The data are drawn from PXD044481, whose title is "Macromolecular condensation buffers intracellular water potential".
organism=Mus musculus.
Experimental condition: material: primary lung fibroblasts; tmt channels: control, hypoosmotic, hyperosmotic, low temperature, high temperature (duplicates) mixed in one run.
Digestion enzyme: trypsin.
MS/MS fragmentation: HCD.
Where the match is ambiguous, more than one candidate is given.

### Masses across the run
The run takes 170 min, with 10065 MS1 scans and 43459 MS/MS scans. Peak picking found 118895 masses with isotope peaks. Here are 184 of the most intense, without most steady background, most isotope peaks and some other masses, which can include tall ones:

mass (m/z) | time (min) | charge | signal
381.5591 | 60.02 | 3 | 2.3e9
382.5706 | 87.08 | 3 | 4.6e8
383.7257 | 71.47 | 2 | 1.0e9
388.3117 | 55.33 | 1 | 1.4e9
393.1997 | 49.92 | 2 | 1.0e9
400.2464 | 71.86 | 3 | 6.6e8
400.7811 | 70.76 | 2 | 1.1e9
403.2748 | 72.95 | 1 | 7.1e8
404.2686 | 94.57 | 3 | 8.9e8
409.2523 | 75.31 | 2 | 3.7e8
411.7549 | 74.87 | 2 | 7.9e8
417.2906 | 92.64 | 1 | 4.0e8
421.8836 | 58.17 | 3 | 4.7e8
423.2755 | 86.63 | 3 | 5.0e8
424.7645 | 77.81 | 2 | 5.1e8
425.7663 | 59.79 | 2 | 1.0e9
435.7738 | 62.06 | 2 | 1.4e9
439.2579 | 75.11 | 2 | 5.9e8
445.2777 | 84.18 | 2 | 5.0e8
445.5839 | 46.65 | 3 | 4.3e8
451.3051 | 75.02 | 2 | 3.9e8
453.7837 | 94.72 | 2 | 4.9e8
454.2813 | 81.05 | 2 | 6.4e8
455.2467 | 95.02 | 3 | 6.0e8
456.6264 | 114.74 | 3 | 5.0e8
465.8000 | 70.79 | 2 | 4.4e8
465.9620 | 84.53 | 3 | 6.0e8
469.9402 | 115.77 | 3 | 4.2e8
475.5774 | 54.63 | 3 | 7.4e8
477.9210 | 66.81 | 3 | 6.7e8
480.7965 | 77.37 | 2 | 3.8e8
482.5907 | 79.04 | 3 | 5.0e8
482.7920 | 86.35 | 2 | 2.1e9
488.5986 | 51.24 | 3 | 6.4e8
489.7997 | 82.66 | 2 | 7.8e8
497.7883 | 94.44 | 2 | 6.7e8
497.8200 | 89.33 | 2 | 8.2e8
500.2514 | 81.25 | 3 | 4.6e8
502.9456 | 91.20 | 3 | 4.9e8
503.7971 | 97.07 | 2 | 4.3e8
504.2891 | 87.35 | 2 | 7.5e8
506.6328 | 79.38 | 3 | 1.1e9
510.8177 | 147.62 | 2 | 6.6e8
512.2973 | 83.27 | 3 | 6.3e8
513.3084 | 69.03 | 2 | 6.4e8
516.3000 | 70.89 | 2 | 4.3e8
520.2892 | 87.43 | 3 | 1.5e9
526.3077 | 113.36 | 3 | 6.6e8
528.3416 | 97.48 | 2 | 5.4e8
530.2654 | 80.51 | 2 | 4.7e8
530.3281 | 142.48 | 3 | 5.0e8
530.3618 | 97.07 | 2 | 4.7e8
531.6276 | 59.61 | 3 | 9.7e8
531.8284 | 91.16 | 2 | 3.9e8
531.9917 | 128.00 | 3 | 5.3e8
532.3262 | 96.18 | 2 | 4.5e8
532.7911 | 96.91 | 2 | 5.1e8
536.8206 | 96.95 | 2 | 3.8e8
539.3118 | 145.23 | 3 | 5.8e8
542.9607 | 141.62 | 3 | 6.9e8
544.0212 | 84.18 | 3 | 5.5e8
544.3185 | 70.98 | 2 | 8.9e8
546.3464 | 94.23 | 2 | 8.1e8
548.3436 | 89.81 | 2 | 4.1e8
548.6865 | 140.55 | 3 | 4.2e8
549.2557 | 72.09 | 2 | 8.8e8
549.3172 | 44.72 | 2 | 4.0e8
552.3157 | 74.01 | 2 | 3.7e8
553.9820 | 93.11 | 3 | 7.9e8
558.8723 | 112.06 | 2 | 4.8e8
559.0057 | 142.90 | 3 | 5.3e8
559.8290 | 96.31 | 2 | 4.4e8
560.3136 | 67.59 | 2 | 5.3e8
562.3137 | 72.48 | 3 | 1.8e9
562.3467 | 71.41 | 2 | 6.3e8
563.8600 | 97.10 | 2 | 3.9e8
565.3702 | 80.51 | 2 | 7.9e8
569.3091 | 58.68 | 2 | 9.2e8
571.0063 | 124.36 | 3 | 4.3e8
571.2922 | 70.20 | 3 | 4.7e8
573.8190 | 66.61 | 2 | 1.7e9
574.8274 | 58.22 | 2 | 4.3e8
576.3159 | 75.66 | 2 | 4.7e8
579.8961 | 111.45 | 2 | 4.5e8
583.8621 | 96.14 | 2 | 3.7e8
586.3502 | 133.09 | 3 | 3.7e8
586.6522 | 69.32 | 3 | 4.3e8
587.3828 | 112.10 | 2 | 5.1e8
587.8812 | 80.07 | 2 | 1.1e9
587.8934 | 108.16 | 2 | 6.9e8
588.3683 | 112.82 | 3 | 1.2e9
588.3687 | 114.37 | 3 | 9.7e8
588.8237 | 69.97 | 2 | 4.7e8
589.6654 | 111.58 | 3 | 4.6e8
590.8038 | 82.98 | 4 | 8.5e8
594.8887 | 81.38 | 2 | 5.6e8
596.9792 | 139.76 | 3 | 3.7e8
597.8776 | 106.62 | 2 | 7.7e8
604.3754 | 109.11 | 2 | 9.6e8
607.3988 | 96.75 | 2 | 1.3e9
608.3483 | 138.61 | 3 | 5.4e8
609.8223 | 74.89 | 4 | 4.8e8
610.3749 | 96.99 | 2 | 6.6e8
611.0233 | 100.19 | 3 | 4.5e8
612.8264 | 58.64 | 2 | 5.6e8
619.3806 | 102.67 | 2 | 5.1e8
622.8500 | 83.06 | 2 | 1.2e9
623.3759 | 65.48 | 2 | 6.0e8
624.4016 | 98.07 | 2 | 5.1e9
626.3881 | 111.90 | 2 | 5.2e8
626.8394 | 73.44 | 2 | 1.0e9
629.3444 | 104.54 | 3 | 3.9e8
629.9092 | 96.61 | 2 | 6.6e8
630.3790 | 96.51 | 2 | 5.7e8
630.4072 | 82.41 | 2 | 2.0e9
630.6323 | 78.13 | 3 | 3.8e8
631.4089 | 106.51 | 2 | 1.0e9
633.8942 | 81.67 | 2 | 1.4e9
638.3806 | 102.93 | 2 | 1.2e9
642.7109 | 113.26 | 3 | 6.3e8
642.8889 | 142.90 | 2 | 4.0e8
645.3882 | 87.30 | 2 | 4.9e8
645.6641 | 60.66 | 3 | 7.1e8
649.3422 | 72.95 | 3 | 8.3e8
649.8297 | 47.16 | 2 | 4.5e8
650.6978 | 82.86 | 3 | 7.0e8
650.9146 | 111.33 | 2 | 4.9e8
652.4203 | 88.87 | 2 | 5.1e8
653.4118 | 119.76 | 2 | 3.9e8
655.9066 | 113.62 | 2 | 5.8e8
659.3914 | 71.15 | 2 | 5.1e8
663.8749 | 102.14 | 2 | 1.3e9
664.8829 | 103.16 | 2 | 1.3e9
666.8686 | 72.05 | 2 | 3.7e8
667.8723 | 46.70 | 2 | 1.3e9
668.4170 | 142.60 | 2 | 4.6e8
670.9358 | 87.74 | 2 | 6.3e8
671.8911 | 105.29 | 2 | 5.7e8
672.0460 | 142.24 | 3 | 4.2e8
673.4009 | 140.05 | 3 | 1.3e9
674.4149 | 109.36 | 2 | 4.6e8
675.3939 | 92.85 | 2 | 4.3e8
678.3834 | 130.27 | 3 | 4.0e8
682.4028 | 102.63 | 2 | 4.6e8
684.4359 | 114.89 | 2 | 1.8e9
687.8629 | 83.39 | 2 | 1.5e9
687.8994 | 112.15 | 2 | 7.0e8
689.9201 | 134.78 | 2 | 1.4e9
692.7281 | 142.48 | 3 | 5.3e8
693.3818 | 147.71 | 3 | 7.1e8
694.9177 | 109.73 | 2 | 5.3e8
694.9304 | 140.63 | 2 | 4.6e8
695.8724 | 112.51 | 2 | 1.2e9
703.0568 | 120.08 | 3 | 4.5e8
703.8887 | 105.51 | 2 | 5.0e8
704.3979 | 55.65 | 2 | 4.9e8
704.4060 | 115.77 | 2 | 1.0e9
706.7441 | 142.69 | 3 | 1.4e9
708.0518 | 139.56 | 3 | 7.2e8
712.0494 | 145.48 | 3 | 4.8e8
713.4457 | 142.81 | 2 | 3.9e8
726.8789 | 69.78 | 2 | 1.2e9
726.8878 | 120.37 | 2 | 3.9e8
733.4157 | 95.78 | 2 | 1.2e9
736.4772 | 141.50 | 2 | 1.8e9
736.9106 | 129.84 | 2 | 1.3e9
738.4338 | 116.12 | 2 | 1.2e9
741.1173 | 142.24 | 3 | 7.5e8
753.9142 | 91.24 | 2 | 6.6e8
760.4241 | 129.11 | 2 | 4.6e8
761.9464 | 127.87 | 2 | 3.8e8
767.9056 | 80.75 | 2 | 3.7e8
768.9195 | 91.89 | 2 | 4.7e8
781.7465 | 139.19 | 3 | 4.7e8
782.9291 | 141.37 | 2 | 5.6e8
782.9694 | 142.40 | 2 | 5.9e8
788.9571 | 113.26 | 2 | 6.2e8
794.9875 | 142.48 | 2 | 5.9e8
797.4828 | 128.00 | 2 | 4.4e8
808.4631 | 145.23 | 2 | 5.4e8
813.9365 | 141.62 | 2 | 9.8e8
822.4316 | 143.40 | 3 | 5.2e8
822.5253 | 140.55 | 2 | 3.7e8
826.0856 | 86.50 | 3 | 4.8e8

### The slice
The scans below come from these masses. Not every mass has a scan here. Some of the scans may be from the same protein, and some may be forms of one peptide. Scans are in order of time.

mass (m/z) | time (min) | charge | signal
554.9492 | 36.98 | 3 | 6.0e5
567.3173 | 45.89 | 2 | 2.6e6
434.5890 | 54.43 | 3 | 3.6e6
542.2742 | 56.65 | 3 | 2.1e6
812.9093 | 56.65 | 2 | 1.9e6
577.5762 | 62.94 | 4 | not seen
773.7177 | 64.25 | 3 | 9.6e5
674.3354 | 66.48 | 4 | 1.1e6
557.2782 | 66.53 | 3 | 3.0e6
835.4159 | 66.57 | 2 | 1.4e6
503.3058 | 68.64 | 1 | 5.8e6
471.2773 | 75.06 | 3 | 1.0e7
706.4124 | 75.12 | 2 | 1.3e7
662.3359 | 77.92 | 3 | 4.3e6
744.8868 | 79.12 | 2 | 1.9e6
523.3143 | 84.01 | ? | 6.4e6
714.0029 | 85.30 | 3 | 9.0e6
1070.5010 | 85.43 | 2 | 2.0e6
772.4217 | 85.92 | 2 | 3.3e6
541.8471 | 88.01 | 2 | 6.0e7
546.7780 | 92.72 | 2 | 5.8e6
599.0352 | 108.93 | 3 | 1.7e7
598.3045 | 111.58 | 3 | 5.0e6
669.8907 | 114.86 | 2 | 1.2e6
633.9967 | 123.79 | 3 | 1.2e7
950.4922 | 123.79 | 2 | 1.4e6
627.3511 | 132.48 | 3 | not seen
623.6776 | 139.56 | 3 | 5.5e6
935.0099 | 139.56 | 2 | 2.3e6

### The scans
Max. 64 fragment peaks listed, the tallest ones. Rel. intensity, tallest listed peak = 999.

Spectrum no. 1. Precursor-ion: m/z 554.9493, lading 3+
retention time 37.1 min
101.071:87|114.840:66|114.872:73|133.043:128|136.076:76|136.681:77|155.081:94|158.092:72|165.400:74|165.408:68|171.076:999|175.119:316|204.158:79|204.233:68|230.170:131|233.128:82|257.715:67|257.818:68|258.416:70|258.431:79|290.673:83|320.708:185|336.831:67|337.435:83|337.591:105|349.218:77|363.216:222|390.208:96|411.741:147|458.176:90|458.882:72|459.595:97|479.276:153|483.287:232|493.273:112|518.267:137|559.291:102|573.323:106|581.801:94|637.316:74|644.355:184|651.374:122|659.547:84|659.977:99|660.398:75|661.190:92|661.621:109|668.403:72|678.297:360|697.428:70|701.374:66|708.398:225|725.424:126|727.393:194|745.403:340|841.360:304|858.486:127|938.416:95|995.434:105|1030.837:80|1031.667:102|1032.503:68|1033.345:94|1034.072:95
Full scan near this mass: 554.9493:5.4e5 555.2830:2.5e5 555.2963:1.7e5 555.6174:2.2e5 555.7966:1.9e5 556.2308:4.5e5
Top candidate: (tmt)-RGGPAGPYC(cam)QSQR (prob. 0.99)
From: Nondiscriminating glutamyl-tRNA synthetase EARS2, mitochondrial (Ears2, Q9CXJ1)
Explained peaks: [(101.07, "imm Q"), (133.04, "imm C(cam)"), (136.08, "imm Y"), (158.09, "y1-NH3"), (175.12, "y1"), (230.17, "tag ion"), (290.67, "b4-NH3^2+"), (363.22, "b6^2+"), (390.21, "y3"), (411.74, "b7^2+"), (483.29, "b3-NH3"), (493.27, "b8^2+"), (518.27, "y4"), (637.32, "b10^2+"), (651.37, "b5-NH3"), (668.40, "b5"), (678.30, "y5"), (697.43, "a6"), (708.40, "b6-NH3"), (725.42, "b6"), (841.36, "y6"), (938.42, "y7"), (995.43, "y8")]

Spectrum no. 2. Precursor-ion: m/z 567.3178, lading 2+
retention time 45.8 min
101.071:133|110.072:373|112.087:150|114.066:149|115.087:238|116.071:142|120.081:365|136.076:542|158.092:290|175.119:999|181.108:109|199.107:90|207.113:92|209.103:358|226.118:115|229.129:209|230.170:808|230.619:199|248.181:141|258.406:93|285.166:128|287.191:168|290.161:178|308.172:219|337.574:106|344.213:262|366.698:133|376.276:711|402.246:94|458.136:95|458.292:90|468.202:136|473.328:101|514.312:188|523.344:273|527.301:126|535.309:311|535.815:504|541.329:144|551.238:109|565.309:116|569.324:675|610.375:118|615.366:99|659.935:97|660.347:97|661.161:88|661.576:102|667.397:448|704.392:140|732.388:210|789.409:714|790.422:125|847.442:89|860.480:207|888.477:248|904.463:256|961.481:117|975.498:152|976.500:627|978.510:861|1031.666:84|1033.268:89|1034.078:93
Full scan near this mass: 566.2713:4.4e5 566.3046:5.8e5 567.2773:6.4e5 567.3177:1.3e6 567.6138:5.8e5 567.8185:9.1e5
Top candidate: (tmt)-GGPQYGVAR (prob. 0.99)
From: Protein-tyrosine kinase 2-beta (Ptk2b, Q9QVP9)
Explained peaks: [(101.07, "imm Q"), (112.09, "imm R-NH3"), (136.08, "imm Y"), (158.09, "y1-NH3"), (175.12, "y1"), (229.13, "y2-NH3"), (230.17, "tag ion"), (287.19, "b1"), (344.21, "b2"), (402.25, "y4"), (541.33, "a4"), (565.31, "y5"), (569.32, "b4"), (704.39, "a5"), (732.39, "b5"), (789.41, "b6"), (790.42, "y7"), (847.44, "y8"), (860.48, "a7"), (888.48, "b7")]

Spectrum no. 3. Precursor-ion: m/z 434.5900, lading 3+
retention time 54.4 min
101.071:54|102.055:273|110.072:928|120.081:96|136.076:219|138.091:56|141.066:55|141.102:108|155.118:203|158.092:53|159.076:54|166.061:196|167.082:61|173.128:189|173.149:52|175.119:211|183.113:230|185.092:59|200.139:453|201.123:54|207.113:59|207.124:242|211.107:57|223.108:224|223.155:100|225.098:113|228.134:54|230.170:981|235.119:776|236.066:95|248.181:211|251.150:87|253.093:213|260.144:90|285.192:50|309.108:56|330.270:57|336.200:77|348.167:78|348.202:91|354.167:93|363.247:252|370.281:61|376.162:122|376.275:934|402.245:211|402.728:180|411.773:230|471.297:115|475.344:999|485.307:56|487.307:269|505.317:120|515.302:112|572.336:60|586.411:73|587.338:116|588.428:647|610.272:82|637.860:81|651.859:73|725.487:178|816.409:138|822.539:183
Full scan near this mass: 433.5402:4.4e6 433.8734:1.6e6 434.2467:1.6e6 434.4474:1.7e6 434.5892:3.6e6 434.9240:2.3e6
Top candidate: NLDHPHIVK(tmt) (prob. 0.99)
From: Protein-tyrosine kinase 2-beta (Ptk2b, Q9QVP9)
Explained peaks: [(110.07, "imm H"), (200.14, "a2"), (211.11, "b2-NH3"), (228.13, "b2"), (230.17, "tag ion"), (348.20, "int(PHI)"), (363.25, "y4^2+"), (376.28, "y1"), (411.77, "y5^2+"), (475.34, "y2"), (588.43, "y3"), (725.49, "y4"), (822.54, "y5")]

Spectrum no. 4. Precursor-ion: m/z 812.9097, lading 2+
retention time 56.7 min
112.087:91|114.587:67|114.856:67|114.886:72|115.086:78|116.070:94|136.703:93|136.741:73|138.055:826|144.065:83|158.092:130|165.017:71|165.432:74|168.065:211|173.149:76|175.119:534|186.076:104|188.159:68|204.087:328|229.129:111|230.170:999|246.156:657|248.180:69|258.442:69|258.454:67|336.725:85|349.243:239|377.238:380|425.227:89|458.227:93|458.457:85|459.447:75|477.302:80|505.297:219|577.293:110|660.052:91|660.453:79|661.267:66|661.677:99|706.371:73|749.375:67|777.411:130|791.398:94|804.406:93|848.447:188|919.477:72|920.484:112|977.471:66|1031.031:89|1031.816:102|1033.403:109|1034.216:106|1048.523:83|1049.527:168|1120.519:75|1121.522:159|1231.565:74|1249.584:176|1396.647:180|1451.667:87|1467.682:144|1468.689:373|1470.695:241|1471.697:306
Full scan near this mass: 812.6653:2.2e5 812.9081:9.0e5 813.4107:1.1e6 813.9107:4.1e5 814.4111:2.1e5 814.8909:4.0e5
Top candidate: (tmt)-FQGSGAAAETTEAR (prob. 0.99)
From: Histone-lysine N-methyltransferase SETD1A (Setd1a, E9PYH6)
Explained peaks: [(112.09, "imm R-NH3"), (158.09, "y1-NH3"), (175.12, "y1"), (229.13, "y2-NH3"), (230.17, "tag ion"), (246.16, "y2"), (349.24, "a1"), (377.24, "b1"), (477.30, "a2"), (505.30, "b2"), (577.29, "y5"), (706.37, "b5"), (777.41, "b6"), (848.45, "b7"), (919.48, "b8"), (1048.52, "b9"), (1120.52, "y12"), (1231.57, "y13-NH3")]

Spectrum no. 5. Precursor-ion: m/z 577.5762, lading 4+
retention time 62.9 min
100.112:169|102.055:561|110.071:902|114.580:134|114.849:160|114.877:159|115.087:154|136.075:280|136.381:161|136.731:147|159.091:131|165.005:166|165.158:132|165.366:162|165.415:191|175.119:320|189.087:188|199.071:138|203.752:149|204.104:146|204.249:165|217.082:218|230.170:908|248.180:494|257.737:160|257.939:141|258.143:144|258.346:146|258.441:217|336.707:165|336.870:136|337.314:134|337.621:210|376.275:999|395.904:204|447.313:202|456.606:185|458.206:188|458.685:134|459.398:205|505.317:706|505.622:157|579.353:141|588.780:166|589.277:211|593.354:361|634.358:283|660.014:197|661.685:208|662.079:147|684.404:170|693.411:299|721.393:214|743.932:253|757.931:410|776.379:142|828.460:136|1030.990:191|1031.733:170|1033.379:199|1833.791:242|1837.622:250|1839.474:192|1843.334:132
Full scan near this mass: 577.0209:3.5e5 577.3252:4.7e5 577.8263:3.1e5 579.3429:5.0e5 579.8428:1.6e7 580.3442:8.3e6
Top candidate: (tmt)-RK(tmt)EPSEISEASEEK(tmt) selected as M+1 (prob. 0.99)
From: Histone-lysine N-methyltransferase SETD1A (Setd1a, E9PYH6)
Explained peaks: [(102.06, "imm E"), (230.17, "tag ion"), (376.28, "y1"), (395.90, "b6^3+"), (505.32, "y2"), (505.62, "b9^3+"), (593.35, "b6^2+"), (634.36, "y3"), (684.40, "b8-H2O^2+"), (693.41, "b8^2+"), (721.39, "y4"), (757.93, "b9^2+"), (828.46, "b11-NH3^2+")]

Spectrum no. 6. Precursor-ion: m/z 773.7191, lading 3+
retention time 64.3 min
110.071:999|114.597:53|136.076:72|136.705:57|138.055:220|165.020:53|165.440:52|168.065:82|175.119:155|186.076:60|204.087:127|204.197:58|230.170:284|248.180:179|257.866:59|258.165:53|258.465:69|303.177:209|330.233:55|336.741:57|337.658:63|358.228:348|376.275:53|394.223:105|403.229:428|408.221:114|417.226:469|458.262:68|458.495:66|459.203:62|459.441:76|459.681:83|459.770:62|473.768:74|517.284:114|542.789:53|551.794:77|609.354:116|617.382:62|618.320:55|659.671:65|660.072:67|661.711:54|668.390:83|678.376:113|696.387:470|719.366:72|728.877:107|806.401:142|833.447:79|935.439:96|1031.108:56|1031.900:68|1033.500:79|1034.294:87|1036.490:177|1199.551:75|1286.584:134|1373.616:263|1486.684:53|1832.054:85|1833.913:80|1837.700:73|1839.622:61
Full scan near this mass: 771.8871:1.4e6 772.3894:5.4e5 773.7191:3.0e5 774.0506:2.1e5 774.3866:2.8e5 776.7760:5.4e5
Top candidate: (tmt)-QPPGSHLSSYTESTSVEQR (prob. 0.99)
From: RIKEN cDNA 2900026A02 gene (2900026A02Rik, A0A1B0GR85)
Explained peaks: [(110.07, "imm H"), (136.08, "imm Y"), (175.12, "y1"), (230.17, "tag ion"), (303.18, "y2"), (330.23, "a1"), (358.23, "b1"), (408.22, "b6-H2O^2+"), (417.23, "b6^2+"), (473.77, "b7^2+"), (517.28, "b8^2+"), (551.79, "b9-H2O^2+"), (609.35, "b4"), (618.32, "y5"), (668.39, "a5"), (678.38, "b5-H2O"), (696.39, "b5"), (719.37, "y6"), (806.40, "y7"), (833.45, "b6"), (935.44, "y8"), (1036.49, "y9"), (1199.55, "y10"), (1286.58, "y11"), (1373.62, "y12")]

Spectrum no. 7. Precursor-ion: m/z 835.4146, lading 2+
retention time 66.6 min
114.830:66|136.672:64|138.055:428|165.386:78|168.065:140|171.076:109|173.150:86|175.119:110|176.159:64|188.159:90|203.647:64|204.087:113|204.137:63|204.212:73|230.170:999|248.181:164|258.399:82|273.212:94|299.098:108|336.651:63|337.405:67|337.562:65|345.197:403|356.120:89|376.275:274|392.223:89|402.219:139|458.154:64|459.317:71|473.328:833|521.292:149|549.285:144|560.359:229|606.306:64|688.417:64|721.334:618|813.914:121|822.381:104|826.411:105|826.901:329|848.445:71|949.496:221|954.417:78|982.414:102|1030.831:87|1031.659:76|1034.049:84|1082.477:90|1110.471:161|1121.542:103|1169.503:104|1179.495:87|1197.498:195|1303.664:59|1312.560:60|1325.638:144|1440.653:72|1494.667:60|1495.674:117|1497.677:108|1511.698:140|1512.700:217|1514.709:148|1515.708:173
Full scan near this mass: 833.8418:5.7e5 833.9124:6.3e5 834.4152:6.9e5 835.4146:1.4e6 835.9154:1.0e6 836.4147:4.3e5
Top candidate: (tmt)-DGFGDTC(cam)QSPK(tmt) (prob. 0.99)
From: RIKEN cDNA 2900026A02 gene (2900026A02Rik, A0A1B0GR85)
Explained peaks: [(230.17, "tag ion"), (345.20, "b1"), (376.28, "y1"), (402.22, "b2"), (473.33, "y2"), (521.29, "a3"), (549.29, "b3"), (560.36, "y3"), (606.31, "b4"), (688.42, "y4"), (721.33, "b5"), (822.38, "b6"), (826.41, "parent-H2O^2+"), (826.90, "parent-NH3^2+"), (848.45, "y5"), (949.50, "y6"), (954.42, "a7"), (982.41, "b7"), (1082.48, "a8"), (1110.47, "b8"), (1121.54, "y8"), (1169.50, "a9"), (1179.50, "b9-H2O"), (1197.50, "b9"), (1325.64, "y10")]

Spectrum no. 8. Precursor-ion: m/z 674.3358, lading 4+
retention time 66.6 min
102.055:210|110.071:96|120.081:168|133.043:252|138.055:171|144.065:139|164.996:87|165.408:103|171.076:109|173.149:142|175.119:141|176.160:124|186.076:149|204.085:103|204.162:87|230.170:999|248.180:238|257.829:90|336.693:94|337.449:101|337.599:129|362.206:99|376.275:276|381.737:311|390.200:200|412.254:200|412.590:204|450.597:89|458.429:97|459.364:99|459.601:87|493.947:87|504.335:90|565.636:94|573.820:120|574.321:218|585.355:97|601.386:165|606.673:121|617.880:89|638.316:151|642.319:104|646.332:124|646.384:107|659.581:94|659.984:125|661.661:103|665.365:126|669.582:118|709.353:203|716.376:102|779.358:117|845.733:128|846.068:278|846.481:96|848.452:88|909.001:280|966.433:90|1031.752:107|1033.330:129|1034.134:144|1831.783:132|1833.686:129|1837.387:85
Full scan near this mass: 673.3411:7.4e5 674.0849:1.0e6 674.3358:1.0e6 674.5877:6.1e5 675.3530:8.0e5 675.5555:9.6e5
Top candidate: (tmt)-C(cam)FTAC(cam)ESEEDK(tmt)DRTEK(tmt) selected as M+2 (prob. 0.99)
From: Leukocyte receptor cluster member 8 homolog (Leng8, Q8CBY3)
Explained peaks: [(102.06, "imm E"), (120.08, "imm F"), (133.04, "imm C(cam)"), (230.17, "tag ion"), (362.21, "a1"), (376.28, "y1"), (381.74, "y4^2+"), (390.20, "b1"), (412.25, "y6^3+"), (412.59, "y6^3+ iso1"), (450.60, "y7^3+"), (565.64, "y10^3+"), (617.88, "y6^2+"), (638.32, "b3"), (669.58, "parent-NH3^4+"), (709.35, "b4")]

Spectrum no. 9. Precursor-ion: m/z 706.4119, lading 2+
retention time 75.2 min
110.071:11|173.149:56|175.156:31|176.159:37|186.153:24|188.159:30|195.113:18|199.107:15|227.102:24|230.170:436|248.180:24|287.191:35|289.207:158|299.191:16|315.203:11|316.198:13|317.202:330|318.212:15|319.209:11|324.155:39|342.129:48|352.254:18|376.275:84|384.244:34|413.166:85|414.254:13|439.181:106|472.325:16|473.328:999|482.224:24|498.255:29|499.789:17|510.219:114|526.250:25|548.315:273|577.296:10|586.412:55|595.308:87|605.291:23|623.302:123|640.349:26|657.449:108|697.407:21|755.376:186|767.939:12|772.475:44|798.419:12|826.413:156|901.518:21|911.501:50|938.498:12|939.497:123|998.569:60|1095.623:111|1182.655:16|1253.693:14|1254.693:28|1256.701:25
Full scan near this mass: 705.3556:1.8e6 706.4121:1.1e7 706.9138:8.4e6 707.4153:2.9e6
Top candidate: (tmt)-SPPEDAIPK(tmt) (prob. 0.99)
From: Regulator of chromosome condensation (Rcc1, Q8VE37)
Explained peaks: [(195.11, "int(PP)"), (199.11, "int(PE-CO)"), (227.10, "int(PE)"), (230.17, "tag ion"), (289.21, "a1"), (317.20, "b1"), (324.16, "int(PPE)"), (342.13, "int(PED)"), (376.28, "y1"), (413.17, "int(PEDA)"), (414.25, "b2"), (439.18, "int(PPED)"), (473.33, "y2"), (499.79, "y7^2+"), (510.22, "int(PPEDA)"), (526.25, "int(PEDAI)"), (548.32, "y8^2+"), (586.41, "y3"), (623.30, "int(PPEDAI)"), (640.35, "b4"), (657.45, "y4"), (697.41, "parent-H2O^2+"), (755.38, "b5"), (772.48, "y5"), (798.42, "a6"), (826.41, "b6"), (901.52, "y6"), (911.50, "a7"), (939.50, "b7"), (998.57, "y7"), (1095.62, "y8")]

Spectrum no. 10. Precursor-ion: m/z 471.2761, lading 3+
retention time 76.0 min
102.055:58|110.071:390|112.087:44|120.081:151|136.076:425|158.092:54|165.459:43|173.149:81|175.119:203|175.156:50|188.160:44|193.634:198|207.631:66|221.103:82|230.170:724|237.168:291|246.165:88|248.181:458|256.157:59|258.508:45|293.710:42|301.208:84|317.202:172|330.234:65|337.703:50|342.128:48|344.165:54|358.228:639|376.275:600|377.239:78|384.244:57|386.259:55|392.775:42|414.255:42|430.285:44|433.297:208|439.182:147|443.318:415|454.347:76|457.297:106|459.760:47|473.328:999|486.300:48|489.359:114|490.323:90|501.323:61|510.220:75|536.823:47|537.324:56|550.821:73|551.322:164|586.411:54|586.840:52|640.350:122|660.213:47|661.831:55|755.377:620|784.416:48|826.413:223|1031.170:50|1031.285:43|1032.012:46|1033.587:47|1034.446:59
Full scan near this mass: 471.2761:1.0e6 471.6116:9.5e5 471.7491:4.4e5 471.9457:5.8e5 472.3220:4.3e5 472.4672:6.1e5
Same neutral mass as scan 9, in a different charge state. Recurring here: scan 9's b1, b2, b4, b5, b6, y1, y2 and y3.
Top candidate: (tmt)-SPPEDAIPK(tmt) (prob. 0.99)
From: Regulator of chromosome condensation (Rcc1, Q8VE37)
Explained peaks: [(102.06, "imm E"), (230.17, "tag ion"), (237.17, "y2^2+"), (293.71, "y3^2+"), (317.20, "b1"), (342.13, "int(PED)"), (376.28, "y1"), (386.26, "a2"), (414.26, "b2"), (439.18, "int(PPED)"), (473.33, "y2"), (510.22, "int(PPEDA)"), (586.41, "y3"), (640.35, "b4"), (755.38, "b5"), (826.41, "b6")]

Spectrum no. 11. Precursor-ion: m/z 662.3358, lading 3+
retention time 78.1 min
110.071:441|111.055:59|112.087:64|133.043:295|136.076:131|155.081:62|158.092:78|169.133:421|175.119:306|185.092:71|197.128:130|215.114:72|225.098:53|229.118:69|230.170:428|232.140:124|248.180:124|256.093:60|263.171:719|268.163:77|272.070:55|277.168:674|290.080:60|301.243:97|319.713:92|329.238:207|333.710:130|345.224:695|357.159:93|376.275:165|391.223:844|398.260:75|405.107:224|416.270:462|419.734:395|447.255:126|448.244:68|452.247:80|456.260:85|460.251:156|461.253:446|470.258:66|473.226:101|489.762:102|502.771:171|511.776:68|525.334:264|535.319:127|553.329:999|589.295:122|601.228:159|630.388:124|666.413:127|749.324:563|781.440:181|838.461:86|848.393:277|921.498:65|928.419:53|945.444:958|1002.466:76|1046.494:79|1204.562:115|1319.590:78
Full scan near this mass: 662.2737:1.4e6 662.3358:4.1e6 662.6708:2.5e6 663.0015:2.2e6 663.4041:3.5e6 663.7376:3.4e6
Top candidate: (tmt)-VSHLDGTTPVC(cam)EDIGR (prob. 0.99)
From: Cytochrome b-c1 complex subunit 1, mitochondrial (Uqcrc1, Q9CZ13)
Explained peaks: [(110.07, "imm H"), (112.09, "imm R-NH3"), (133.04, "imm C(cam)"), (158.09, "y1-NH3"), (169.13, "int(PV-CO)"), (175.12, "y1"), (197.13, "int(PV)"), (215.11, "y2-NH3"), (225.10, "int(SH)"), (229.12, "int(LD)"), (230.17, "tag ion"), (232.14, "y2"), (268.16, "b3-H2O^2+"), (272.07, "int(C(cam)E-H2O)"), (277.17, "b3^2+"), (290.08, "int(C(cam)E)"), (301.24, "a1"), (329.24, "b1"), (333.71, "b4^2+"), (345.22, "y3"), (357.16, "int(PVC(cam))"), (391.22, "b5^2+"), (398.26, "b2-H2O"), (405.11, "int(C(cam)ED)"), (416.27, "b2"), (419.73, "b6^2+"), (460.25, "y4"), (461.25, "b7-H2O^2+"), (470.26, "b7^2+"), (473.23, "y8^2+"), (511.78, "b8-H2O^2+"), (525.33, "a3"), (535.32, "b3-H2O"), (553.33, "b3"), (589.30, "y5"), (601.23, "int(PVC(cam)ED)"), (666.41, "b4"), (749.32, "y6"), (781.44, "b5"), (838.46, "b6"), (848.39, "y7"), (921.50, "b7-H2O"), (928.42, "y8-NH3"), (945.44, "y8"), (1046.49, "y9"), (1204.56, "y11"), (1319.59, "y12")]

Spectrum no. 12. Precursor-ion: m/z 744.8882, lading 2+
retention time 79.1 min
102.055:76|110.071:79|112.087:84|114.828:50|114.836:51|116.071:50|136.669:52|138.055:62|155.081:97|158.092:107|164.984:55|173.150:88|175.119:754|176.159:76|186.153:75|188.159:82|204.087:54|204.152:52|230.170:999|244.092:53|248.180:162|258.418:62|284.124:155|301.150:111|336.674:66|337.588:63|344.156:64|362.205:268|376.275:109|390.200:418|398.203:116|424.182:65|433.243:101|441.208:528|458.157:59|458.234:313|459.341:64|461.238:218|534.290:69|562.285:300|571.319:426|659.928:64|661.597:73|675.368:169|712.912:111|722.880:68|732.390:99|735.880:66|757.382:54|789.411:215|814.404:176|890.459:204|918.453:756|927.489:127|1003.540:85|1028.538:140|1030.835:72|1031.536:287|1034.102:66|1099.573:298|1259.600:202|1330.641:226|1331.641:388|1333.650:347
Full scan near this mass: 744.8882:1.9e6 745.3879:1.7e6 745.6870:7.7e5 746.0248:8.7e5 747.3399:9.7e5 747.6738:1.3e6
Top candidate: (tmt)-C(cam)ATLGGELPGER (prob. 0.99)
From: RIKEN cDNA 2900026A02 gene (2900026A02Rik, A0A1B0GR85)
Explained peaks: [(102.06, "imm E"), (112.09, "imm R-NH3"), (155.08, "int(PG)"), (158.09, "y1-NH3"), (175.12, "y1"), (230.17, "tag ion"), (244.09, "int(GGE)"), (284.12, "int(PGE)"), (344.16, "y3-NH3"), (362.21, "a1"), (390.20, "b1"), (433.24, "a2"), (441.21, "y4-NH3"), (458.23, "y4"), (461.24, "b2"), (534.29, "a3"), (562.29, "b3"), (571.32, "y5"), (675.37, "b4"), (732.39, "b5"), (735.88, "parent-H2O^2+"), (757.38, "y7"), (789.41, "b6"), (814.40, "y8"), (890.46, "a7"), (918.45, "b7"), (927.49, "y9"), (1003.54, "a8"), (1028.54, "y10"), (1031.54, "b8"), (1099.57, "y11")]

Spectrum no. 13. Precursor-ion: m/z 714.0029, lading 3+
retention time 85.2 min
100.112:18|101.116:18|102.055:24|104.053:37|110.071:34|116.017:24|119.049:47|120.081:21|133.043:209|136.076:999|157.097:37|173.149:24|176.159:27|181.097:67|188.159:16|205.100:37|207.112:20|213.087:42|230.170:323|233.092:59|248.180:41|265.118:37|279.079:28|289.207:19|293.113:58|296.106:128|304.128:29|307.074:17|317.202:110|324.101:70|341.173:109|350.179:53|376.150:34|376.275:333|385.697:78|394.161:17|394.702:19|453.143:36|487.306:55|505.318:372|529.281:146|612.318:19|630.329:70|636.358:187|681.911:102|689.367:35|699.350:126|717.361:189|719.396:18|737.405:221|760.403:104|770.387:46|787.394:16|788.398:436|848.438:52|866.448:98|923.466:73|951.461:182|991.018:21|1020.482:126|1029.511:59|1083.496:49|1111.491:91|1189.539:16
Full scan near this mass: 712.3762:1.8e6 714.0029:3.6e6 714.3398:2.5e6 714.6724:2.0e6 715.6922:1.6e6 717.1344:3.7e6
Top candidate: (tmt)-SPDTSAYC(cam)YETMEK(tmt) (prob. 0.99)
From: Microtubule-associated protein 1B (Map1b, P14873)
Explained peaks: [(102.06, "imm E"), (104.05, "imm M"), (133.04, "imm C(cam)"), (136.08, "imm Y"), (213.09, "int(PD)"), (230.17, "tag ion"), (265.12, "int(YE-CO)"), (289.21, "a1"), (293.11, "int(YE)"), (296.11, "int(YC(cam)-CO)"), (317.20, "b1"), (324.10, "int(YC(cam))"), (376.15, "int(YET-H2O)"), (376.28, "y1"), (394.16, "int(YET)"), (453.14, "int(C(cam)YE)"), (487.31, "y2-H2O"), (505.32, "y2"), (529.28, "b3"), (612.32, "b4-H2O"), (630.33, "b4"), (636.36, "y3"), (689.37, "a5"), (699.35, "b5-H2O"), (717.36, "b5"), (719.40, "y4-H2O"), (737.41, "y4"), (760.40, "a6"), (770.39, "b6-H2O"), (788.40, "b6"), (848.44, "y5-H2O"), (866.45, "y5"), (923.47, "a7"), (951.46, "b7"), (1029.51, "y6"), (1083.50, "a8"), (1111.49, "b8"), (1189.54, "y7")]

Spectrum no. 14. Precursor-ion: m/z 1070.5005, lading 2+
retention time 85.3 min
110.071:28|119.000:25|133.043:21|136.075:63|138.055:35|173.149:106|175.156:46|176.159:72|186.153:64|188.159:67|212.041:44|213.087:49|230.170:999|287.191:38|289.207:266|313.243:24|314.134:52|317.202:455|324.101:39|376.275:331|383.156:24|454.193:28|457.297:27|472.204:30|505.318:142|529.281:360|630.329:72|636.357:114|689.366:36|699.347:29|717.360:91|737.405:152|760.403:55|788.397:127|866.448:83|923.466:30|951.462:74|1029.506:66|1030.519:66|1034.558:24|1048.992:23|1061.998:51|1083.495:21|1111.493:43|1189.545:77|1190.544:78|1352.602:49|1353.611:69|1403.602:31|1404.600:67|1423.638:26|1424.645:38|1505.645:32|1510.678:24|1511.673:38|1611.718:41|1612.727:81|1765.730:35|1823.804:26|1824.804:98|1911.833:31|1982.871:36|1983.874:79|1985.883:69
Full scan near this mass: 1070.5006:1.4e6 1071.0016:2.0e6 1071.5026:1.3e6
Same neutral mass as scan 13, at another charge and at about the same time. The peaks in common include scan 13's b8, y1, y2, y3, y4, y5, y6 and y7.
Top candidate: (tmt)-SPDTSAYC(cam)YETMEK(tmt) (prob. 0.99)
From: Microtubule-associated protein 1B (Map1b, P14873)
Explained peaks: [(133.04, "imm C(cam)"), (136.08, "imm Y"), (213.09, "int(PD)"), (230.17, "tag ion"), (289.21, "a1"), (314.13, "int(PDT)"), (317.20, "b1"), (324.10, "int(YC(cam))"), (376.28, "y1"), (472.20, "int(PDTSA)"), (505.32, "y2"), (529.28, "b3"), (630.33, "b4"), (636.36, "y3"), (689.37, "a5"), (699.35, "b5-H2O"), (717.36, "b5"), (737.41, "y4"), (760.40, "a6"), (788.40, "b6"), (866.45, "y5"), (923.47, "a7"), (951.46, "b7"), (1029.51, "y6"), (1030.52, "y6 iso1"), (1083.50, "a8"), (1111.49, "b8"), (1189.55, "y7"), (1190.54, "y7 iso1"), (1352.60, "y8"), (1353.61, "y8 iso1"), (1403.60, "b10"), (1423.64, "y9"), (1424.65, "y9 iso1"), (1510.68, "y10"), (1511.67, "y10 iso1"), (1611.72, "y11"), (1823.80, "y13")]

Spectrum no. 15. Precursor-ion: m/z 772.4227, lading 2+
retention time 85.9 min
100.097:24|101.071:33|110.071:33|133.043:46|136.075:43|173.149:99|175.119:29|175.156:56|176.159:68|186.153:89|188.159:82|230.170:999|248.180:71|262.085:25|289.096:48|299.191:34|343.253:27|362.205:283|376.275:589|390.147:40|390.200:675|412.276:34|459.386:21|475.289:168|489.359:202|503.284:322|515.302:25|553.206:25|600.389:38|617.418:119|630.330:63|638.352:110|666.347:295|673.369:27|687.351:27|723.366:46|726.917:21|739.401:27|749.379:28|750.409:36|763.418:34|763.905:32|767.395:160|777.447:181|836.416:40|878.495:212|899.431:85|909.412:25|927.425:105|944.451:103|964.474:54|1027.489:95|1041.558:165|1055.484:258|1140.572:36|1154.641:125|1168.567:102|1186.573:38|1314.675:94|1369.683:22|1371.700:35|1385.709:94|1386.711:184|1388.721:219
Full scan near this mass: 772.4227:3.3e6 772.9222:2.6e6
Top candidate: (tmt)-C(cam)LYTC(cam)QIK(tmt) (prob. 0.99)
From: Transforming growth factor beta regulator 1 (Tbrg1, Q3UB74)
Explained peaks: [(101.07, "imm Q"), (133.04, "imm C(cam)"), (136.08, "imm Y"), (230.17, "tag ion"), (262.09, "int(TC(cam))"), (289.10, "int(C(cam)Q)"), (362.21, "a1"), (376.28, "y1"), (390.20, "b1"), (475.29, "a2"), (489.36, "y2"), (503.28, "b2"), (553.21, "int(YTC(cam)Q)"), (600.39, "y3-NH3"), (617.42, "y3"), (638.35, "a3"), (666.35, "b3"), (739.40, "a4"), (749.38, "b4-H2O"), (763.42, "parent-H2O^2+"), (763.91, "parent-NH3^2+"), (767.40, "b4"), (777.45, "y4"), (878.50, "y5"), (899.43, "a5"), (909.41, "b5-H2O"), (927.43, "b5"), (1027.49, "a6"), (1041.56, "y6"), (1055.48, "b6"), (1140.57, "a7"), (1154.64, "y7"), (1168.57, "b7")]

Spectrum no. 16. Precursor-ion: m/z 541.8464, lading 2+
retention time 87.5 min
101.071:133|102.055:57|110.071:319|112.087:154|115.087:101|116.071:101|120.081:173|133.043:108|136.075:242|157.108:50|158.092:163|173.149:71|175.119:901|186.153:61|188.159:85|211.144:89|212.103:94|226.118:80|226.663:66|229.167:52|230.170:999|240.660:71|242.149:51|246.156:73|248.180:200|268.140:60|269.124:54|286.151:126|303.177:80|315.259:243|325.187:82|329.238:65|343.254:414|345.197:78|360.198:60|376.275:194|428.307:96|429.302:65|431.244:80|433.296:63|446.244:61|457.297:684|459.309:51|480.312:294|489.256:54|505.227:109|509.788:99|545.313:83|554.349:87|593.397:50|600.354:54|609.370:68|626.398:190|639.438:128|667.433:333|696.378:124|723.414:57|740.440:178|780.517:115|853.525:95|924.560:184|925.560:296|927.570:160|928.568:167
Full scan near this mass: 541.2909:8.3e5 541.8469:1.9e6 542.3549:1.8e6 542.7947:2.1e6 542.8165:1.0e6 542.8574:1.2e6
Top candidate: (tmt)-LNPLIQR (prob. 0.98)
From: Protein FAM83H (Fam83h, Q148V8)
Explained peaks: [(101.07, "imm Q"), (112.09, "imm R-NH3"), (157.11, "y1-H2O"), (158.09, "y1-NH3"), (175.12, "y1"), (230.17, "tag ion"), (286.15, "y2-NH3"), (303.18, "y2"), (315.26, "a1"), (325.19, "int(NPL)"), (343.25, "b1"), (429.30, "a2"), (457.30, "b2"), (554.35, "b3"), (609.37, "y5-NH3"), (626.40, "y5"), (639.44, "a4"), (667.43, "b4"), (723.41, "y6-NH3"), (740.44, "y6"), (780.52, "b5")]

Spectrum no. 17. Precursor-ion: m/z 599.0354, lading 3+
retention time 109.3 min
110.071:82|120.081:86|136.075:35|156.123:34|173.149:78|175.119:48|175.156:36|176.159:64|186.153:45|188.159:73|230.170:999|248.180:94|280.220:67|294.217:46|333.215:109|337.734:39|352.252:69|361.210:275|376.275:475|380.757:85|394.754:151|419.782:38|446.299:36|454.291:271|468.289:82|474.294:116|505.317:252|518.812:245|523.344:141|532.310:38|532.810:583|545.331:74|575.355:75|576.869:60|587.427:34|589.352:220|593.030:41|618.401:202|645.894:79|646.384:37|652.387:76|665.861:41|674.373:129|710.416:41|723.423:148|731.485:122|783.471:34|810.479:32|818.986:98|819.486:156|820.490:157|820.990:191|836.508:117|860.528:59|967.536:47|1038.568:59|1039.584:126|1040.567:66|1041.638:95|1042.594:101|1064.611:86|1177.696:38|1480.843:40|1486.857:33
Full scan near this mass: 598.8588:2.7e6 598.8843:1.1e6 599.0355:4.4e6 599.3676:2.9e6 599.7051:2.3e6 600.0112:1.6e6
Top candidate: (tmt)-K(tmt)SNFELLEK(tmt) (prob. 0.99)
From: Protein-tyrosine kinase 2-beta (Ptk2b, Q9QVP9)
Explained peaks: [(120.08, "imm F"), (230.17, "tag ion"), (294.22, "b1^2+"), (337.73, "b2^2+"), (376.28, "y1"), (394.75, "b3^2+"), (468.29, "b4^2+"), (505.32, "y2"), (532.81, "b5^2+"), (587.43, "b1"), (589.35, "b6^2+"), (593.03, "parent-H2O^3+"), (618.40, "y3"), (645.89, "b7^2+"), (710.42, "b8^2+"), (731.49, "y4"), (860.53, "y5"), (1064.61, "b5"), (1177.70, "b6")]

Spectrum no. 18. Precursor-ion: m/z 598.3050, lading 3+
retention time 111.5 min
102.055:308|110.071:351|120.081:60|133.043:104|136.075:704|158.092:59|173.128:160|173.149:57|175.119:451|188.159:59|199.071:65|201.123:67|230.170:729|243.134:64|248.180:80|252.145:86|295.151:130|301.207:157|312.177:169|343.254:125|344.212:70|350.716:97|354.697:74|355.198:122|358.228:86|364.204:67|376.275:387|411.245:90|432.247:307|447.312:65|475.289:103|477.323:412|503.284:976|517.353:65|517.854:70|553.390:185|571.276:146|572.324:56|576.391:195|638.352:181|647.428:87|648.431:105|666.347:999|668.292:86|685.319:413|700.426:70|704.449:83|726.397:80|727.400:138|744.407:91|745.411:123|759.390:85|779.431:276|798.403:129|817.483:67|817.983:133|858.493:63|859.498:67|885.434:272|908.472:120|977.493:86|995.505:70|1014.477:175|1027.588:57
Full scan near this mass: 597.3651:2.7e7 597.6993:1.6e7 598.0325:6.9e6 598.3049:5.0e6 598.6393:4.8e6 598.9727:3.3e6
Top candidate: (tmt)-AMAYLESINC(cam)VHR (prob. 0.99)
From: Protein-tyrosine kinase 2-beta (Ptk2b, Q9QVP9)
Explained peaks: [(102.06, "imm E"), (110.07, "imm H"), (133.04, "imm C(cam)"), (136.08, "imm Y"), (158.09, "y1-NH3"), (173.13, "int(SI-CO)"), (175.12, "y1"), (201.12, "int(SI)"), (230.17, "tag ion"), (243.13, "int(LE)"), (295.15, "y2-NH3"), (301.21, "b1"), (312.18, "y2"), (411.25, "y3"), (432.25, "b2"), (475.29, "a3"), (503.28, "b3"), (571.28, "y4"), (638.35, "a4"), (666.35, "b4"), (668.29, "y5-NH3"), (685.32, "y5"), (779.43, "b5"), (798.40, "y6"), (885.43, "y7"), (908.47, "b6"), (977.49, "b7-H2O"), (995.51, "b7"), (1014.48, "y8")]
Likely also present: (tmt)-LPLM(ox)EC(cam)VQVTK(tmt) [z=3] - y1 376.28, y2 477.32, b3 553.39, y3 576.39, b4 700.43, y4 704.45

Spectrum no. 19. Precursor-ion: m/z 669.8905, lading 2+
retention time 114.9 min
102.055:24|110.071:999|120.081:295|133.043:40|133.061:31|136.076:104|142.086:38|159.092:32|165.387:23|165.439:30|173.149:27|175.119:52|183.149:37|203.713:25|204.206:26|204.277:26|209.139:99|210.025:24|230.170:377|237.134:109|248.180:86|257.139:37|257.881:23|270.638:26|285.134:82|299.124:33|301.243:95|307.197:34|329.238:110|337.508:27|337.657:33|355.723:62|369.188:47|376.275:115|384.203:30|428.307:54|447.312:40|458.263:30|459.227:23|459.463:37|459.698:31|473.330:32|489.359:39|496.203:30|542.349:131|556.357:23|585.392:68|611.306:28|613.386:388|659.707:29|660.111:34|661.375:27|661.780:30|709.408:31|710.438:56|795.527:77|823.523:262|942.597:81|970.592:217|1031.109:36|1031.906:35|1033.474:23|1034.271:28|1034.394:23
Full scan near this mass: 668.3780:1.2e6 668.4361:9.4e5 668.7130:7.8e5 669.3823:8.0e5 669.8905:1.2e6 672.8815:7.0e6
Top candidate: (tmt)-VVNAPIFHVN (prob. 0.99)
From: 2-oxoglutarate dehydrogenase complex component E1 (Ogdh, Q60597)
Explained peaks: [(110.07, "imm H"), (120.08, "imm F"), (133.06, "y1"), (209.14, "int(HV-CO)"), (230.17, "tag ion"), (237.13, "int(HV)"), (257.14, "int(FH-CO)"), (285.13, "int(FH)"), (301.24, "a1"), (329.24, "b1"), (369.19, "y3"), (384.20, "int(FHV)"), (428.31, "b2"), (542.35, "b3"), (585.39, "a4"), (613.39, "b4"), (661.38, "parent-NH3^2+"), (710.44, "b5"), (795.53, "a6"), (823.52, "b6"), (942.60, "a7"), (970.59, "b7")]

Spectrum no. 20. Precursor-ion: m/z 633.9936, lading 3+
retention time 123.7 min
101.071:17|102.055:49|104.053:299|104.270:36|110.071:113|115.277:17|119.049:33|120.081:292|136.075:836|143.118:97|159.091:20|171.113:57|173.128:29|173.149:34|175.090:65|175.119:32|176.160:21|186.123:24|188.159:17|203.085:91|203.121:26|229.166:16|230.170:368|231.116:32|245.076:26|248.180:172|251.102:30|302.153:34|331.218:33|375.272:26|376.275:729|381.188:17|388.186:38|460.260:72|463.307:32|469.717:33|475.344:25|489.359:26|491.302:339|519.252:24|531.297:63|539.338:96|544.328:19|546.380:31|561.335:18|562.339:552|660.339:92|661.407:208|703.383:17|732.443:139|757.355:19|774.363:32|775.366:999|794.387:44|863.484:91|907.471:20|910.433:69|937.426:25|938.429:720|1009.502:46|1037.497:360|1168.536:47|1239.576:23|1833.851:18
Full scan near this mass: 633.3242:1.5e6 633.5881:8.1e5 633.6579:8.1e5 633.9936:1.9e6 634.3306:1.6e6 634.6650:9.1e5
Top candidate: (tmt)-TEAEDYVMAVADK(tmt) (prob. 0.99)
From: Microtubule-associated protein 1B (Map1b, P14873)
Explained peaks: [(102.06, "imm E"), (104.05, "imm M"), (136.08, "imm Y"), (143.12, "int(AV-CO)"), (171.11, "int(AV)"), (175.09, "int(MA-CO)"), (203.09, "int(MA)"), (203.12, "int(VM-CO)"), (230.17, "tag ion"), (231.12, "int(VM)"), (245.08, "int(ED)"), (302.15, "int(VMA)"), (331.22, "b1"), (376.28, "y1"), (460.26, "b2"), (491.30, "y2"), (531.30, "b3"), (544.33, "y3-H2O"), (562.34, "y3"), (660.34, "b4"), (661.41, "y4"), (732.44, "y5"), (757.36, "b5-H2O"), (775.37, "b5"), (863.48, "y6"), (910.43, "a6"), (938.43, "b6"), (1009.50, "a7"), (1037.50, "b7"), (1168.54, "b8"), (1239.58, "b9")]

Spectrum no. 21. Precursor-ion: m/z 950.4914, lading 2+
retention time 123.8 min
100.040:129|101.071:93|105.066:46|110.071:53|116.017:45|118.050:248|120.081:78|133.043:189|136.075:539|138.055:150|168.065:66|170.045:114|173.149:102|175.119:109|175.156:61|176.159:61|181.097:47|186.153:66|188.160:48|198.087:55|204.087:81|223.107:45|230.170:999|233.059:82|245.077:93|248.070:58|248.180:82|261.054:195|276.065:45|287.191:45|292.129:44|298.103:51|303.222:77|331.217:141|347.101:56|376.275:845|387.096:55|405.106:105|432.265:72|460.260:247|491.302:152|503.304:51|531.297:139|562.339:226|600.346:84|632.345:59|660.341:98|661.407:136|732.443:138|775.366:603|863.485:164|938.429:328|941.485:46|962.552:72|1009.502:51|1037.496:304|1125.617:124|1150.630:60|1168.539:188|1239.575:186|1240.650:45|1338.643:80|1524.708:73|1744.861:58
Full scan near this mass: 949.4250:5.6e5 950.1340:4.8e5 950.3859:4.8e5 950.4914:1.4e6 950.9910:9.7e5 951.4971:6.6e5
The same neutral mass as scan 20, in a different charge state and at about the same time. The peaks in common include that scan's b8, b9, y1, y2, y3, y4, y5 and y6.
Top candidate: (tmt)-TEAEDYVMAVADK(tmt) (prob. 0.99)
From: Microtubule-associated protein 1B (Map1b, P14873)
Explained peaks: [(136.08, "imm Y"), (230.17, "tag ion"), (245.08, "int(ED)"), (303.22, "a1"), (331.22, "b1"), (376.28, "y1"), (432.27, "a2"), (460.26, "b2"), (491.30, "y2"), (503.30, "a3"), (531.30, "b3"), (562.34, "y3"), (632.35, "a4"), (660.34, "b4"), (661.41, "y4"), (732.44, "y5"), (775.37, "b5"), (863.49, "y6"), (938.43, "b6"), (941.49, "parent-H2O^2+"), (962.55, "y7"), (1009.50, "a7"), (1037.50, "b7"), (1125.62, "y8"), (1168.54, "b8"), (1239.58, "b9"), (1240.65, "y9"), (1338.64, "b10"), (1524.71, "b12")]

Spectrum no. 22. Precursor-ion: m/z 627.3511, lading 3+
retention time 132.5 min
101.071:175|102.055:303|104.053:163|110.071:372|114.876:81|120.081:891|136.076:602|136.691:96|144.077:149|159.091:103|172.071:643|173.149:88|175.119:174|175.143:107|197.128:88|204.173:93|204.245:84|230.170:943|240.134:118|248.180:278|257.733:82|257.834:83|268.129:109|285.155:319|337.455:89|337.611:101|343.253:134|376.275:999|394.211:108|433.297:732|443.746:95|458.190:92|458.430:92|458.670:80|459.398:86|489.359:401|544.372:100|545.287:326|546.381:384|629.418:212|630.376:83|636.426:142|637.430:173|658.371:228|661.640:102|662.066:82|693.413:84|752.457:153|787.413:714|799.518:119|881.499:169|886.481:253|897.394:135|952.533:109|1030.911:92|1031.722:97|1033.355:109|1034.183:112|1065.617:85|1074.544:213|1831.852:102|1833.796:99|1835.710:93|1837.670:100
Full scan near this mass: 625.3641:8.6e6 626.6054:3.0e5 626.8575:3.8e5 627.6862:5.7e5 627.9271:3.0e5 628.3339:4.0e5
Top candidate: (tmt)-SGGNLEVMGLM(ox)LGK(tmt) (prob. 0.99)
From: COP9 signalosome complex subunit 5 (Cops5, O35864)
Explained peaks: [(102.06, "imm E"), (104.05, "imm M"), (230.17, "tag ion"), (285.16, "int(GNL)"), (376.28, "y1"), (433.30, "y2"), (545.29, "b4"), (546.38, "y3"), (629.42, "y4-CH4SO"), (630.38, "a5"), (658.37, "b5"), (693.41, "y4"), (787.41, "b6"), (799.52, "y6-CH4SO"), (886.48, "b7"), (1074.54, "b9")]

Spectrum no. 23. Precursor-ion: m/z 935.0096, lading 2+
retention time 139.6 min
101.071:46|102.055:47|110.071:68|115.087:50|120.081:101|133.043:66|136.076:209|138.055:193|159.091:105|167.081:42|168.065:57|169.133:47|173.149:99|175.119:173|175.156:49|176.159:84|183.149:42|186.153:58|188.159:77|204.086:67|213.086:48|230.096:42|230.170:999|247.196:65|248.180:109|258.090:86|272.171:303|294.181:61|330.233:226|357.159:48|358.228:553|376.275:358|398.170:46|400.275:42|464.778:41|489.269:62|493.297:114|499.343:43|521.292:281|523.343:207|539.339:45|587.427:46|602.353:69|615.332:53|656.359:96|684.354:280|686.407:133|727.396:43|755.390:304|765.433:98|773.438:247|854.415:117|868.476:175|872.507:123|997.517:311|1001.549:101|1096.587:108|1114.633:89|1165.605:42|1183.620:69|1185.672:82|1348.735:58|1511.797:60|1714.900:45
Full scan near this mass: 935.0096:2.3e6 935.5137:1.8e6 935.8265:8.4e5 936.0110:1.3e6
Top candidate: (tmt)-QYYALEVSYFK(tmt) (prob. 0.99)
From: COP9 signalosome complex subunit 5 (Cops5, O35864)
Explained peaks: [(101.07, "imm Q"), (102.06, "imm E"), (120.08, "imm F"), (136.08, "imm Y"), (230.17, "tag ion"), (330.23, "a1"), (358.23, "b1"), (376.28, "y1"), (398.17, "int(YYA)"), (493.30, "a2"), (521.29, "b2"), (523.34, "y2"), (656.36, "a3"), (684.35, "b3"), (686.41, "y3"), (727.40, "a4"), (755.39, "b4"), (773.44, "y4"), (868.48, "b5"), (872.51, "y5"), (997.52, "b6"), (1001.55, "y6"), (1096.59, "b7"), (1114.63, "y7"), (1165.61, "b8-H2O"), (1183.62, "b8"), (1185.67, "y8"), (1348.74, "y9"), (1511.80, "y10")]

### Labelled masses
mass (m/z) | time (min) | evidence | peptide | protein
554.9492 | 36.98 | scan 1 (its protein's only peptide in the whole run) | (tmt)-RGGPAGPYC(cam)QSQR | Ears2 (rests on one peptide)
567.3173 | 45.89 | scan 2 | (tmt)-GGPQYGVAR | Ptk2b
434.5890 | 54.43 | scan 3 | NLDHPHIVK(tmt) | Ptk2b
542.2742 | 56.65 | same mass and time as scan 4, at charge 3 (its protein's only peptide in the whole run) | (tmt)-FQGSGAAAETTEAR | Setd1a (rests on one peptide)
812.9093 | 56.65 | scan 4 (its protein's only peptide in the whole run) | (tmt)-FQGSGAAAETTEAR | Setd1a (rests on one peptide)
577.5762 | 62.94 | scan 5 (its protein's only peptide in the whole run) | (tmt)-RK(tmt)EPSEISEASEEK(tmt) selected as M+1 | Setd1a (rests on one peptide)
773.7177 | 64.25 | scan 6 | (tmt)-QPPGSHLSSYTESTSVEQR | RIKEN cDNA 2900026A02 gene (A0A1B0GR85)
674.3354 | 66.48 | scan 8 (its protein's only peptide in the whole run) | (tmt)-C(cam)FTAC(cam)ESEEDK(tmt)DRTEK(tmt) selected as M+2 | Leng8 (rests on one peptide)
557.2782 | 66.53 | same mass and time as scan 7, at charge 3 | (tmt)-DGFGDTC(cam)QSPK(tmt) | RIKEN cDNA 2900026A02 gene (A0A1B0GR85)
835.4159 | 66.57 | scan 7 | (tmt)-DGFGDTC(cam)QSPK(tmt) | RIKEN cDNA 2900026A02 gene (A0A1B0GR85)
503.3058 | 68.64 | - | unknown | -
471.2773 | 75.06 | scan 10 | (tmt)-SPPEDAIPK(tmt) | Rcc1
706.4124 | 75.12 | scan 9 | (tmt)-SPPEDAIPK(tmt) | Rcc1
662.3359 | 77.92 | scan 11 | (tmt)-VSHLDGTTPVC(cam)EDIGR | Uqcrc1
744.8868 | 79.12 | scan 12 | (tmt)-C(cam)ATLGGELPGER | RIKEN cDNA 2900026A02 gene (A0A1B0GR85)
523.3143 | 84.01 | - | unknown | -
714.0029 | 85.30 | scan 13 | (tmt)-SPDTSAYC(cam)YETMEK(tmt) | Map1b
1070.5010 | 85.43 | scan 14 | (tmt)-SPDTSAYC(cam)YETMEK(tmt) | Map1b
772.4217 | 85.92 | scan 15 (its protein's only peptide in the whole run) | (tmt)-C(cam)LYTC(cam)QIK(tmt) | Tbrg1 (rests on one peptide)
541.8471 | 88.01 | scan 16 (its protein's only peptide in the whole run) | (tmt)-LNPLIQR | Fam83h (rests on one peptide)
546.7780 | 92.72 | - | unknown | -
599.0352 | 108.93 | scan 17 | (tmt)-K(tmt)SNFELLEK(tmt) | Ptk2b
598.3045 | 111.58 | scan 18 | (tmt)-AMAYLESINC(cam)VHR | Ptk2b
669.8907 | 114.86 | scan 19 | (tmt)-VVNAPIFHVN | Ogdh
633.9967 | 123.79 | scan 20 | (tmt)-TEAEDYVMAVADK(tmt) | Map1b
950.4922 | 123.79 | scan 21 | (tmt)-TEAEDYVMAVADK(tmt) | Map1b
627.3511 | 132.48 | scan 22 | (tmt)-SGGNLEVMGLM(ox)LGK(tmt) | Cops5
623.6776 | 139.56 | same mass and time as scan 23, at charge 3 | (tmt)-QYYALEVSYFK(tmt) | Cops5
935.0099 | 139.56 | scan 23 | (tmt)-QYYALEVSYFK(tmt) | Cops5

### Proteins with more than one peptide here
- Scans 2, 3, 17 and 18: 4 peptides of Protein-tyrosine kinase 2-beta (Ptk2b, Q9QVP9). These scans cover residues 198-206, 414-422, 480-488 and 536-548 of its 1009 residues.
- Scans 4 and 5: 2 peptides of Histone-lysine N-methyltransferase SETD1A (Setd1a, E9PYH6). These scans cover residues 204-217 and 912-925 of its 1716 residues.
- Scans 6, 7 and 12: 3 peptides of RIKEN cDNA 2900026A02 gene (2900026A02Rik, A0A1B0GR85). These scans cover residues 529-540, 815-825 and 1534-1552 of its 1767 residues.
- Scans 13, 14, 20 and 21: 2 peptides of Microtubule-associated protein 1B (Map1b, P14873). These scans cover residues 1036-1048 and 2030-2043 of its 2464 residues.
- Scans 22 and 23: 2 peptides of COP9 signalosome complex subunit 5 (Cops5, O35864). These scans cover residues 71-84 and 220-230 of its 334 residues.